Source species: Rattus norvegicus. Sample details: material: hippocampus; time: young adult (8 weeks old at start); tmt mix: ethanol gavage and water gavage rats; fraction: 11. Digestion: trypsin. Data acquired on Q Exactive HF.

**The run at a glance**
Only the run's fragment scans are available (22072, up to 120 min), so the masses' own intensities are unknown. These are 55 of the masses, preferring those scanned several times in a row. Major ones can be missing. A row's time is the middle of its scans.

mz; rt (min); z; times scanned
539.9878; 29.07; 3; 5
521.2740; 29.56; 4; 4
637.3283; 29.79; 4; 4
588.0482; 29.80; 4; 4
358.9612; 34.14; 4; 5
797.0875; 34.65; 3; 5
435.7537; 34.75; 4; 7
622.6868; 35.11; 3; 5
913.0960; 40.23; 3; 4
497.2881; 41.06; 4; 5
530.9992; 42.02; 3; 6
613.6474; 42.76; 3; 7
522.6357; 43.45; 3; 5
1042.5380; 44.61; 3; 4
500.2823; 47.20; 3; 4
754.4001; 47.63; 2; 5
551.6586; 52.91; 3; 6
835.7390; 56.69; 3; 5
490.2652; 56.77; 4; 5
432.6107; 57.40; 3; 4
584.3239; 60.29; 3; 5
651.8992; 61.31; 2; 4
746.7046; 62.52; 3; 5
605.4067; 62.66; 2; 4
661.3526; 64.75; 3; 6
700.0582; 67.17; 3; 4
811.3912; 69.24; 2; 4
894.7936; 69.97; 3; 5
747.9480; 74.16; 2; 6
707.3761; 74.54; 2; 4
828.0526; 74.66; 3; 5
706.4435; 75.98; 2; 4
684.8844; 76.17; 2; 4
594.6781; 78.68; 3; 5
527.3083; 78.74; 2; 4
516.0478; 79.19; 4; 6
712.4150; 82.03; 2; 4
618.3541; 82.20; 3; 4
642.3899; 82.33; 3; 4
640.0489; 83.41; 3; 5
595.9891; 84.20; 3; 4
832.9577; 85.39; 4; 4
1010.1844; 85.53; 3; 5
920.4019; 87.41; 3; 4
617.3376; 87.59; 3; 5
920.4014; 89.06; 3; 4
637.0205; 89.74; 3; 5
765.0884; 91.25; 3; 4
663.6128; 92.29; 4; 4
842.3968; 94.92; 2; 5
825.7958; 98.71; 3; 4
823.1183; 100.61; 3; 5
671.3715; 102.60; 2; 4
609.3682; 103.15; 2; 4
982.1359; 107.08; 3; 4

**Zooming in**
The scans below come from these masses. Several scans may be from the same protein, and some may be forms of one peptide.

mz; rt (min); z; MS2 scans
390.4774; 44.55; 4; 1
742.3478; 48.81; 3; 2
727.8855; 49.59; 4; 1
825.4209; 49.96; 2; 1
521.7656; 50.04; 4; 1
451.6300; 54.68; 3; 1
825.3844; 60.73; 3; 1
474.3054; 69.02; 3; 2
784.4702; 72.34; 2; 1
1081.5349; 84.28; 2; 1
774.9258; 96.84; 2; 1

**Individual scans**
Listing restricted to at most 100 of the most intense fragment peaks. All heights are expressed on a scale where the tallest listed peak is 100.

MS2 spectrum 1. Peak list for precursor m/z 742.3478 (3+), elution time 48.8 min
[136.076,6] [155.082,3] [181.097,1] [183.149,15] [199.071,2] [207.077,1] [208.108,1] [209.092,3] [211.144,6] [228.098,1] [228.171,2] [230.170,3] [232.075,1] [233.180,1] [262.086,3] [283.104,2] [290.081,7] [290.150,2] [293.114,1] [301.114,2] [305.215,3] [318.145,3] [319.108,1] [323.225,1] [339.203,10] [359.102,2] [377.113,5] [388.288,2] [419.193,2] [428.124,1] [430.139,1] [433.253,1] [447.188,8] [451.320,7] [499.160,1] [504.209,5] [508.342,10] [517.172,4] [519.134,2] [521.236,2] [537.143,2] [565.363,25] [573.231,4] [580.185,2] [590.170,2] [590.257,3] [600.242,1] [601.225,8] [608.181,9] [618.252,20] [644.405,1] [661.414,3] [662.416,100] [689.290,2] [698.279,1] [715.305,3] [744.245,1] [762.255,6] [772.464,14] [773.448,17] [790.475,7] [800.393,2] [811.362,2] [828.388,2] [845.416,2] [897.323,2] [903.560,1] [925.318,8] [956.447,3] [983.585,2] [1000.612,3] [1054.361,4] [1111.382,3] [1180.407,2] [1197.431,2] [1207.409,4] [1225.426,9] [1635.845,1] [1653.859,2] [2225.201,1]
Peak labels: y1 = 451.320, y2 = 508.342, y3 = 565.363, y4 = 662.416, y5 = 790.475, y6 = 903.560, y7 = 1000.612, b2 = 290.081, b3 = 377.113, b4 = 537.143, b5 = 608.181, b7 = 762.255, b8 = 925.318, b9 = 1054.361, b10 = 1111.382, b11 = 1225.426, y4-H2O = 644.405, y5-NH3 = 773.448, y7-NH3 = 983.585, b3-H2O = 359.102, b4-H2O = 519.134, b5-H2O = 590.170, b7-H2O = 744.245, b11-H2O = 1207.409, a2 = 262.086, a5 = 580.185, a8 = 897.323, a11 = 1197.431, int PG = 155.082, int PI-CO = 183.149, int PI = 211.144, int C[+57.0215]A = 232.075, int EGN-H2O = 283.104, int YE = 293.114, int EGN = 301.114, int PGY = 318.145, int SC[+57.0215]A = 319.108, int PIQ = 339.203, int PGYE = 447.188, int PGYEG = 504.209, int PGYEGN = 618.252, Y immonium = 136.076, tag ion = 305.215
Sequences that fit:
* C[+57.0215]ESC[+57.0215]APGYEGNPIQPGGK[+304.2071]	99%

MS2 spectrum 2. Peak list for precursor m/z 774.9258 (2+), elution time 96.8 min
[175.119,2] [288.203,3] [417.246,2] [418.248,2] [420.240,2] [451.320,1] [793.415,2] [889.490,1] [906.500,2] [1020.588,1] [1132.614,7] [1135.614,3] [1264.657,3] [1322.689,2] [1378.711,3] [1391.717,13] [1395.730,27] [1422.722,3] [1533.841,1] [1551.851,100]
Peak labels: y1 = 175.119, y2 = 288.203, y3 = 417.246, b1 = 420.240, b7 = 1132.614
Sequences that fit:
* [+304.2071]-DIEEIIDELR	90%

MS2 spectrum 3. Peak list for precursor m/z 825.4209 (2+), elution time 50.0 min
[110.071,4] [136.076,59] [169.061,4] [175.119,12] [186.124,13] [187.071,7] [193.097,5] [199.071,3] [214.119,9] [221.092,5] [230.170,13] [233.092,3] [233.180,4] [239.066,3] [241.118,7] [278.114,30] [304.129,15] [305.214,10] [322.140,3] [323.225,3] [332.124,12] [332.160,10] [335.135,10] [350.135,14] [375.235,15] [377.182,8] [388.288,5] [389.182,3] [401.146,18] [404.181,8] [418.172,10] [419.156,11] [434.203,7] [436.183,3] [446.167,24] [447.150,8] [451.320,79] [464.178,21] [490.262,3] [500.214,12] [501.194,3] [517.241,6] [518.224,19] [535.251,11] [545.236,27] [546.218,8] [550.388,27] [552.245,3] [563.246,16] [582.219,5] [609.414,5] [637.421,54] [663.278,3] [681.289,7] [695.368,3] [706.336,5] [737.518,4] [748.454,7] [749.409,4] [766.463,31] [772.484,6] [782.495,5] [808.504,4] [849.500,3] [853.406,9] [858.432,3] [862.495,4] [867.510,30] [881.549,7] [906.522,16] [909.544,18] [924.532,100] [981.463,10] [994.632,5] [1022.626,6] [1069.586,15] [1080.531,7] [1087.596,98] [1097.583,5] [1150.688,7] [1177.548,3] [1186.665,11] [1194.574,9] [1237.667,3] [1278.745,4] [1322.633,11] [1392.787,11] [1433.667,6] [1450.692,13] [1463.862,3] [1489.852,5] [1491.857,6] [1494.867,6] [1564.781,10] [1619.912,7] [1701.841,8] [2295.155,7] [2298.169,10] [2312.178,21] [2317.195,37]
Peak labels: y1 = 451.320, y2 = 550.388, y3 = 637.421, y4 = 766.463, y5 = 867.510, y6 = 924.532, y7 = 1087.596, y8 = 1186.665, b2 = 187.071, b3 = 350.135, b4 = 464.178, b5 = 563.246, y4-H2O = 748.454, y5-H2O = 849.500, y6-H2O = 906.522, y7-H2O = 1069.586, b2-H2O = 169.061, b3-H2O = 332.124, b4-H2O = 446.167, b4-NH3 = 447.150, b5-H2O = 545.236, b5-NH3 = 546.218, a3 = 322.140, a4 = 436.183, a5 = 535.251, int NV-CO = 186.124, int GY-CO = 193.097, int NV = 214.119, int GY = 221.092, int YN = 278.114, int GYN = 335.135, int YNV = 377.182, int GYNV = 434.203, Y immonium = 136.076, tag ion = 305.214
Sequences that fit:
* EGYNVYGTESVK[+304.2071]	99%

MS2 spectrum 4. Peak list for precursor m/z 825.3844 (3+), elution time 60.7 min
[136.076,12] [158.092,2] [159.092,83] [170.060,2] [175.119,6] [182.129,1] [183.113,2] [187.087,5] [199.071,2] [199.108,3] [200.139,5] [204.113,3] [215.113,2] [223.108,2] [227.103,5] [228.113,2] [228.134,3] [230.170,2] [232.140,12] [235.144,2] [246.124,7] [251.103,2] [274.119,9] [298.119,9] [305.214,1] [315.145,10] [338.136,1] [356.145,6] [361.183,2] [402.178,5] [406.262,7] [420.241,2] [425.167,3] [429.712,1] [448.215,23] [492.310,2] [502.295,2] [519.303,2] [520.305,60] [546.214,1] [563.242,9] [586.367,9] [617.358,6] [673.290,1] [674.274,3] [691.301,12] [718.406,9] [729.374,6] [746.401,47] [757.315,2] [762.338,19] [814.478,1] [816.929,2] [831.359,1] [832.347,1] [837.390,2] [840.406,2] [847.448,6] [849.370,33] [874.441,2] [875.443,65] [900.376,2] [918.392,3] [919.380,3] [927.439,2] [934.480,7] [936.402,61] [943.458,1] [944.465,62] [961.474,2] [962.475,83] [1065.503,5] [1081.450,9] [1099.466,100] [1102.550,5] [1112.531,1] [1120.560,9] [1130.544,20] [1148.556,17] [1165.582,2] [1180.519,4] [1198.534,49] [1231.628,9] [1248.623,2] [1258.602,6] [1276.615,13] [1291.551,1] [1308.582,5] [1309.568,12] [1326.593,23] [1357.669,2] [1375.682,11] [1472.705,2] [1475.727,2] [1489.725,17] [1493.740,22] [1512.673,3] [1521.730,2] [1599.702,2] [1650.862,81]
Peak labels: y1 = 175.119, y2 = 232.140, y3 = 361.183, y4 = 448.215, y5 = 563.242, y6 = 691.301, y7 = 762.338, y8 = 849.370, y9 = 936.402, y10 = 1099.466, y11 = 1198.534, y12 = 1326.593, y13 = 1512.673, y14 = 1599.702, b1 = 406.262, b2 = 520.305, b3 = 617.358, b4 = 746.401, b5 = 875.443, b6 = 962.475, b7 = 1148.556, b8 = 1276.615, b9 = 1375.682, y1-NH3 = 158.092, y2-NH3 = 215.113, y5-NH3 = 546.214, y6-H2O = 673.290, y6-NH3 = 674.274, y8-H2O = 831.359, y8-NH3 = 832.347, y9-H2O = 918.392, y9-NH3 = 919.380, y10-H2O = 1081.450, y11-H2O = 1180.519, y12-H2O = 1308.582, y12-NH3 = 1309.568, b2-H2O = 502.295, b4-NH3 = 729.374, b6-H2O = 944.465, b7-H2O = 1130.544, b8-H2O = 1258.602, b9-H2O = 1357.669, b10-NH3 = 1521.730, a2 = 492.310, a4 = 718.406, a5 = 847.448, a6 = 934.480, a7 = 1120.560, a8 = 1248.623, int PE-CO = 199.108, int QV-CO = 200.139, int YS-CO = 223.108, int PE = 227.103, int QV = 228.134, int SW-CO = 246.124, int YS = 251.103, int SW = 274.119, int WQ = 315.145, int YSS = 338.136, int PEE = 356.145, int SWQ = 402.178, int PEESWQ = 757.315, Y immonium = 136.076, W immonium = 159.092, tag ion = 305.214
Sequences that fit:
* [+304.2071]-TNPEESWQVYSSAQDSEGR	99%

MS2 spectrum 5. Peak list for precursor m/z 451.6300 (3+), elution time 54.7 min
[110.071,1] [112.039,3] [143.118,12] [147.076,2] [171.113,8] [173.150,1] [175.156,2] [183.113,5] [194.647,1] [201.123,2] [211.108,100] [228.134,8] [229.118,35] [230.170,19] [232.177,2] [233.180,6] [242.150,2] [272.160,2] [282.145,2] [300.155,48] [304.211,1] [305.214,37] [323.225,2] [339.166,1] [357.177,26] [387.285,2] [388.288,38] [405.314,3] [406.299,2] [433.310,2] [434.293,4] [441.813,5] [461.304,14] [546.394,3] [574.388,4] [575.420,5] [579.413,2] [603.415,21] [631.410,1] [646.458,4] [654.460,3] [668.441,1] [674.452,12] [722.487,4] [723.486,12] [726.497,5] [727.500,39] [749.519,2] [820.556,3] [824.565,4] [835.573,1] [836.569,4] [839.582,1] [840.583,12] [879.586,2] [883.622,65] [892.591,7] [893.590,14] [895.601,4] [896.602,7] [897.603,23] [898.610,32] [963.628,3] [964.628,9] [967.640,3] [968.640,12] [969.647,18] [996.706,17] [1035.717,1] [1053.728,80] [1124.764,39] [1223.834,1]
Peak labels: y2 = 883.622, y3 = 996.706, y4 = 1053.728, y5 = 1124.764, y6 = 1223.834, b2 = 229.118, b3 = 300.155, b4 = 357.177, y1-H2O = 433.310, y1-NH3 = 434.293, y4-H2O = 1035.717, b2-H2O = 211.108, b3-H2O = 282.145, b4-H2O = 339.166, a2 = 201.123, a3 = 272.160, int VA-CO = 143.118, int VA = 171.113, int VAG = 228.134, int AGL = 242.150, int LK[+304.2071] = 546.394, int GLK[+304.2071] = 603.415, int AGLK[+304.2071] = 674.452, tag ion = 305.214
Sequences that fit:
* [+42.0106]-SVAGLK[+304.2071]K[+304.2071]	99%

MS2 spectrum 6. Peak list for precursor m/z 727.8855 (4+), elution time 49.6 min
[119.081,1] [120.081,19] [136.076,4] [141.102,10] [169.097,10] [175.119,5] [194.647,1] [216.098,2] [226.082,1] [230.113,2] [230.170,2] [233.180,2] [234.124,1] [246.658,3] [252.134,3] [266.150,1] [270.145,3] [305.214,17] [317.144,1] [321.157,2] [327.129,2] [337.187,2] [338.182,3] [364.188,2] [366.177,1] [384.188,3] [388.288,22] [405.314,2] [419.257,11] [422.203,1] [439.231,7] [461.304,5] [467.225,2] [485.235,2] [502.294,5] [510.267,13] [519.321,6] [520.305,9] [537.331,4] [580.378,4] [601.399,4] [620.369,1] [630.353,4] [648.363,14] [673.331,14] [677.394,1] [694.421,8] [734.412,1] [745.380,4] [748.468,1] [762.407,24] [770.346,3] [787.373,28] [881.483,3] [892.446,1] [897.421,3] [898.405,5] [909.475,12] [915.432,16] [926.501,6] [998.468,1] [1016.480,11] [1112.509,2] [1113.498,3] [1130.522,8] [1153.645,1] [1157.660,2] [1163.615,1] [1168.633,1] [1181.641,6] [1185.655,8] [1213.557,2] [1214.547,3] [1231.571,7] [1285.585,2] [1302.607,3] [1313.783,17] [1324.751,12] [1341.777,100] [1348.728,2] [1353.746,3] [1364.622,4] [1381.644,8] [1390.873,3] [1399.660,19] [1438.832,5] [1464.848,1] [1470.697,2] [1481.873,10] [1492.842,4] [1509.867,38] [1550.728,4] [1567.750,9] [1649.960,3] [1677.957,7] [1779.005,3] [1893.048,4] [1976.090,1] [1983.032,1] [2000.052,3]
Peak labels: y1 = 175.119, y2 = 338.182, y3 = 439.231, y4 = 510.267, y5 = 673.331, y6 = 787.373, y7 = 915.432, y8 = 1016.480, y9 = 1130.522, y10 = 1231.571, y11 = 1302.607, y12 = 1399.660, y13 = 1470.697, y14 = 1567.750, y15 = 2000.052, b1 = 419.257, b2 = 520.305, b3 = 648.363, b4 = 762.407, b5 = 909.475, b6 = 1341.777, b7 = 1438.832, b8 = 1509.867, b10 = 1677.957, b11 = 1779.005, b12 = 1893.048, y2-NH3 = 321.157, y3-NH3 = 422.203, y6-NH3 = 770.346, y7-H2O = 897.421, y7-NH3 = 898.405, y8-H2O = 998.468, y9-H2O = 1112.509, y9-NH3 = 1113.498, y10-H2O = 1213.557, y10-NH3 = 1214.547, y11-NH3 = 1285.585, y12-H2O = 1381.644, y14-NH3 = 1550.728, y15-NH3 = 1983.032, b2-H2O = 502.294, b3-H2O = 630.353, b4-NH3 = 745.380, b5-NH3 = 892.446, b6-NH3 = 1324.751, b8-NH3 = 1492.842, b13-H2O = 1976.090, a3 = 620.369, a4 = 734.412, a5 = 881.483, a6 = 1313.783, a8 = 1481.873, a10 = 1649.960, int PA-CO = 141.102, int PA = 169.097, int TN = 216.098, int TQ = 230.113, int PAT-H2O = 252.134, int PAP = 266.150, int PAT = 270.145, int TNT = 317.144, int PAPA = 337.187, int PATN = 384.188, int PATNT = 485.235, int FK[+304.2071] = 580.378, int K[+304.2071]PA = 601.399, int NFK[+304.2071] = 694.421, int FK[+304.2071]PA = 748.468, F immonium = 120.081, Y immonium = 136.076, tag ion = 305.214
Sequences that fit:
* [+304.2071]-NTQNFK[+304.2071]PAPATNTQNYATYR	99%

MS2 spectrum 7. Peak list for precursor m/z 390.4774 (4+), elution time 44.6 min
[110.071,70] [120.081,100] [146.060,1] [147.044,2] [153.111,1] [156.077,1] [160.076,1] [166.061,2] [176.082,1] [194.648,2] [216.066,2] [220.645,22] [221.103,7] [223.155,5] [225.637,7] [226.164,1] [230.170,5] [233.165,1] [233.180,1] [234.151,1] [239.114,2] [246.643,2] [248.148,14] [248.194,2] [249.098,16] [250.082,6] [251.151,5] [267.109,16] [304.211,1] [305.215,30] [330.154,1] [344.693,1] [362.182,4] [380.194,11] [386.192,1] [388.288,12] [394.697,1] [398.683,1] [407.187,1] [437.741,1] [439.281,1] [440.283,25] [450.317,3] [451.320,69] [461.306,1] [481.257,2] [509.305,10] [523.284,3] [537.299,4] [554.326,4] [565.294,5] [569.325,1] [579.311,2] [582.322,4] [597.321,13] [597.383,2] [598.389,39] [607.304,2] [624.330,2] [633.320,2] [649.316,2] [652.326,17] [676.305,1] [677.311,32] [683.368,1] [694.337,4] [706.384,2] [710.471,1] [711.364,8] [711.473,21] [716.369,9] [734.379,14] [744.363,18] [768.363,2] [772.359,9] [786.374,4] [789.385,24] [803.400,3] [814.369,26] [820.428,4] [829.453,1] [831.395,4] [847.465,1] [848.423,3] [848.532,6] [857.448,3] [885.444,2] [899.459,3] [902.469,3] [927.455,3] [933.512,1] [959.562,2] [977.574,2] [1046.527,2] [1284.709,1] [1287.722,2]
Peak labels: y1 = 451.320, y1++ = 226.164, y2 = 598.389, y3 = 711.473, y4 = 848.532, y5 = 977.574, b2 = 582.322, b3 = 711.364, b4 = 848.423, b5++ = 481.257, y5-H2O = 959.562, b2-NH3 = 565.294, b3-NH3 = 694.337, b4-NH3 = 831.395, a2 = 554.326, a3 = 683.368, a4 = 820.428, int HL-CO = 223.155, int EH-CO = 239.114, int EH-H2O = 249.098, int HL = 251.151, int EH = 267.109, int EHL-H2O = 362.182, int EHL = 380.194, H immonium = 110.071, F immonium = 120.081, tag ion = 305.215
Sequences that fit:
* [+304.2071]-NYEHLFK[+304.2071]	99%

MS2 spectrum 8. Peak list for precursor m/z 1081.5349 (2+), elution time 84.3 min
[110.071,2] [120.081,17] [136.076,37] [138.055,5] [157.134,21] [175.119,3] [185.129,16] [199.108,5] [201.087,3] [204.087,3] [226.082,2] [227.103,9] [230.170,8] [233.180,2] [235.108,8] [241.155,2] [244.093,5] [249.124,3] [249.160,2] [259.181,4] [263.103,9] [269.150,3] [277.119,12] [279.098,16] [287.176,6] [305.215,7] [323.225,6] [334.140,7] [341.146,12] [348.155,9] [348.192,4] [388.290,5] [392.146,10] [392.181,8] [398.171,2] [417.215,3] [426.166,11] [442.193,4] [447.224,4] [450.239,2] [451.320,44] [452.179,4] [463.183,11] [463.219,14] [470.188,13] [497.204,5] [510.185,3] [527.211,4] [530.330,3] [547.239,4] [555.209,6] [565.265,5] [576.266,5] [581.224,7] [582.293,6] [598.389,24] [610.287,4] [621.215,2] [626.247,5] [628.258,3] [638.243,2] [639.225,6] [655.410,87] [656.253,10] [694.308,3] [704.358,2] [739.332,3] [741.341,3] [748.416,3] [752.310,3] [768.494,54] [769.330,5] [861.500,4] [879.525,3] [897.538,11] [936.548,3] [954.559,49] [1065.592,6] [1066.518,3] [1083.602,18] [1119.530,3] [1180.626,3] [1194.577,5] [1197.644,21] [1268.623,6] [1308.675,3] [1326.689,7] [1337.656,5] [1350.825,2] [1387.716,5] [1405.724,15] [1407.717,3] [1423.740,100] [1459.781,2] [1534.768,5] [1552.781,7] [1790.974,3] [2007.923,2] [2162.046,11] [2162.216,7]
Peak labels: y1 = 451.320, y2 = 598.389, y3 = 655.410, y4 = 768.494, y5 = 897.538, y6 = 954.559, y7 = 1083.602, y8 = 1197.644, y9 = 1326.689, y10 = 1423.740, y11 = 1552.781, b2 = 185.129, b3 = 348.192, b4 = 463.219, b5 = 610.287, b6 = 739.332, y5-H2O = 879.525, y6-H2O = 936.548, y7-H2O = 1065.592, y8-NH3 = 1180.626, y9-H2O = 1308.675, y10-H2O = 1405.724, y11-H2O = 1534.768, a2 = 157.134, a5 = 582.293, int EP-CO = 199.108, int EN-H2O = 226.082, int EP = 227.103, int DF-CO = 235.108, int EN = 244.093, int FE-CO = 249.124, int DF = 263.103, int FE = 277.119, int YD = 279.098, int PEN = 341.146, int DFE = 392.146, int LYD = 392.181, int YDF = 426.166, int ELGF = 447.224, int EPEN = 470.188, int PENEG = 527.211, int YDFE = 555.209, int PENEGE = 656.253, F immonium = 120.081, Y immonium = 136.076, tag ion = 305.215
Sequences that fit:
* ALYDFEPENEGELGFK[+304.2071]	99%

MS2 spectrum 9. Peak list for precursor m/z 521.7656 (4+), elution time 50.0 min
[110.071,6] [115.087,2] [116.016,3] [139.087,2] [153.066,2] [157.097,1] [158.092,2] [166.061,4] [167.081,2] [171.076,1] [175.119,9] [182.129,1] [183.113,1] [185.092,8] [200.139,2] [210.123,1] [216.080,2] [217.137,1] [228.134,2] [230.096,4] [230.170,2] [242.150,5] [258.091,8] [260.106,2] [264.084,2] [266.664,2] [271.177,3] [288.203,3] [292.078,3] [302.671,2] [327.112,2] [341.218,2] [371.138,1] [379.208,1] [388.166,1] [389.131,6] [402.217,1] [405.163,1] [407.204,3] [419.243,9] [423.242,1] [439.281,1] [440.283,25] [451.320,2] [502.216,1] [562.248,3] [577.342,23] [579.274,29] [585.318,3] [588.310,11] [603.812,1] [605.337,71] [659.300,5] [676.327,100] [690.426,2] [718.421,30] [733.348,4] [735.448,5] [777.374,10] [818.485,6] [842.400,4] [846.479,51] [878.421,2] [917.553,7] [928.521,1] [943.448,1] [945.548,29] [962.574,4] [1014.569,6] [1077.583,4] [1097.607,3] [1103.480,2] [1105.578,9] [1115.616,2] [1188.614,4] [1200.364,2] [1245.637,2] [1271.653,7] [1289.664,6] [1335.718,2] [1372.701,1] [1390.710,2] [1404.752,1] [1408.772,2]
Peak labels: y1 = 175.119, y2 = 288.203, y3 = 419.243, y3++ = 210.123, y4 = 579.274, y5 = 676.327, y6 = 777.374, y7 = 878.421, b2 = 605.337, b3 = 718.421, b4 = 846.479, b5 = 945.548, b6 = 1105.578, b7++ = 603.812, y1-NH3 = 158.092, y2-NH3 = 271.177, y3-NH3 = 402.217, y4-NH3 = 562.248, y5-NH3 = 659.300, b5-NH3 = 928.521, b7-H2O = 1188.614, b8-H2O = 1289.664, b9-H2O = 1390.710, a1 = 440.283, a2 = 577.342, a3 = 690.426, a4 = 818.485, a5 = 917.553, a6 = 1077.583, int QV-CO = 200.139, int QV = 228.134, int PC[+57.0215]-CO = 230.096, int IQ = 242.150, int PC[+57.0215] = 258.091, int VC[+57.0215] = 260.106, int C[+57.0215]M-CO = 264.084, int C[+57.0215]M = 292.078, int IQV = 341.218, int HIQ = 379.208, int QVC[+57.0215] = 388.166, int PC[+57.0215]M = 389.131, int C[+57.0215]ML = 405.163, int PC[+57.0215]ML = 502.216, H immonium = 110.071
Sequences that fit:
* [+304.2071]-YHIQVC[+57.0215]TTTPC[+57.0215]MLR	99%

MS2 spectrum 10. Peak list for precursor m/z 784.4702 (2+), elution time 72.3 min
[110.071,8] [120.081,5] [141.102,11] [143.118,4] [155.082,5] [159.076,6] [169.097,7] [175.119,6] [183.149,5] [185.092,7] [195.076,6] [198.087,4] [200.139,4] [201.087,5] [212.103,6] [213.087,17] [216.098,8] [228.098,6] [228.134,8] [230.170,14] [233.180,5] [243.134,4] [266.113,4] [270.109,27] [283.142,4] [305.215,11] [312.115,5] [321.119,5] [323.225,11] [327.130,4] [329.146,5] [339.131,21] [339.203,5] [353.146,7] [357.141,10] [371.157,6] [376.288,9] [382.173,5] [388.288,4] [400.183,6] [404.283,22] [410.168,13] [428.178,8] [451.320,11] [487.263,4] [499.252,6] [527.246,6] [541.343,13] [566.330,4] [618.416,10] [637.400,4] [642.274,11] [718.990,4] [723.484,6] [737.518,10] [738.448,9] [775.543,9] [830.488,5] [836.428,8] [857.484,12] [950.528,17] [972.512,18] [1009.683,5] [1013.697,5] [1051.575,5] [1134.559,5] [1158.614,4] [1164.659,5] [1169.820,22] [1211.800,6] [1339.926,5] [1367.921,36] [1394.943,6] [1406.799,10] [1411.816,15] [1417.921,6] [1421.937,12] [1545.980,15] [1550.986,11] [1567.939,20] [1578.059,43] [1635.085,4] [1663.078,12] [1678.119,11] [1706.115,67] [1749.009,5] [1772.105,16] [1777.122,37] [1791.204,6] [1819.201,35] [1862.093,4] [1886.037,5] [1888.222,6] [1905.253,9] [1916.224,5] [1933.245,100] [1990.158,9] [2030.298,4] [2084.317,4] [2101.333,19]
Peak labels: y1 = 451.320, y2 = 637.400, y3 = 738.448, y5 = 950.528, y6 = 1051.575, y7 = 1164.659, b1 = 404.283, b3 = 618.416, b5 = 830.488, a1 = 376.288, p = 1567.939, tag ion = 305.215
Sequences that fit:
* [+304.2071]-VITPDTWK[+304.2071]	90%

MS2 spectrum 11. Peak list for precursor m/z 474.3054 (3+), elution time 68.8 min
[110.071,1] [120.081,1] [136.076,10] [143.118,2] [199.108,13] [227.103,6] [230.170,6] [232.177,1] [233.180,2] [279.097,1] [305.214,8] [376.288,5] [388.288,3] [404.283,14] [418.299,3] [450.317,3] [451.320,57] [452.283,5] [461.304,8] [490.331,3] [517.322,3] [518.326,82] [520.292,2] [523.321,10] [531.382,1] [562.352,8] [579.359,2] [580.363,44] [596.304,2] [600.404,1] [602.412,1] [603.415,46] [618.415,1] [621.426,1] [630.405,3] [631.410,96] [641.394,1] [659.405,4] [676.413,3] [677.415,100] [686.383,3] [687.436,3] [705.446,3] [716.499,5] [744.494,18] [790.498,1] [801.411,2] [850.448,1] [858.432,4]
Peak labels: y1 = 451.320, y2 = 580.363, y3 = 677.415, y4 = 790.498, b1 = 404.283, b2 = 461.304, b3 = 518.326, b4 = 631.410, b5 = 744.494, y2-H2O = 562.352, y3-H2O = 659.405, a1 = 376.288, a3 = 490.331, a4 = 603.415, a5 = 716.499, int PE-CO = 199.108, int PE = 227.103, tag ion = 305.214
Sequences that fit:
* [+304.2071]-VGGILPEK[+304.2071]	99%
Probably mixed in: [+304.2071]-FAYDGLK[+304.2071]/3 at m/z 474.61, with b2 = 523.321, y3 = 621.426, b3 = 686.383, b4 = 801.411, b5 = 858.432

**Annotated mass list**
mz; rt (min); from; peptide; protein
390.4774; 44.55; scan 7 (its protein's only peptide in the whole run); [+304.2071]-NYEHLFK[+304.2071]; Magmas-ps1 (rests on one peptide)
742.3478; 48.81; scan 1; C[+57.0215]ESC[+57.0215]APGYEGNPIQPGGK[+304.2071]; Hspg2
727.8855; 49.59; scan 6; [+304.2071]-NTQNFK[+304.2071]PAPATNTQNYATYR; Gria3
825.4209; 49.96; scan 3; EGYNVYGTESVK[+304.2071]; Gria3
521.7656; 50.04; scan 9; [+304.2071]-YHIQVC[+57.0215]TTTPC[+57.0215]MLR; Ndufv2
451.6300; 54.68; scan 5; [+42.0106]-SVAGLK[+304.2071]K[+304.2071]; Sh3gl2 (or a close relative)
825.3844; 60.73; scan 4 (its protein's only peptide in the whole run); [+304.2071]-TNPEESWQVYSSAQDSEGR; Olfm1 (rests on one peptide)
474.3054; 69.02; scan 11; [+304.2071]-VGGILPEK[+304.2071]; Hspg2
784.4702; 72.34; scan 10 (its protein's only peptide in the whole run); [+304.2071]-VITPDTWK[+304.2071]; Cript (rests on one peptide)
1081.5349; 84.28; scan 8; ALYDFEPENEGELGFK[+304.2071]; Sh3gl2
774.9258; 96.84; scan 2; [+304.2071]-DIEEIIDELR; Ndufv2

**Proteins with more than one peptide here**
- Scans 1 and 11: 2 peptides of Heparan sulfate proteoglycan 2 (Hspg2, F1LTJ5). These scans cover residues 867-884 and 3347-3354 of its 4408 residues.
- Scans 2 and 9: 2 peptides of NADH dehydrogenase [ubiquinone] flavoprotein 2, mitochondrial (Ndufv2, P19234). These scans cover residues 129-142 and 199-208 of its 248 residues.
- Scans 3 and 6: 2 peptides of Glutamate receptor 3 (Gria3, P19492). These scans cover residues 856-887 of its 888 residues.
- Scans 5 and 8: 2 peptides of Endophilin-A1 (Sh3gl2, O35179). These scans cover residues 2-8 and 297-312 of its 352 residues. 1 of the peptides could also come from a close relative.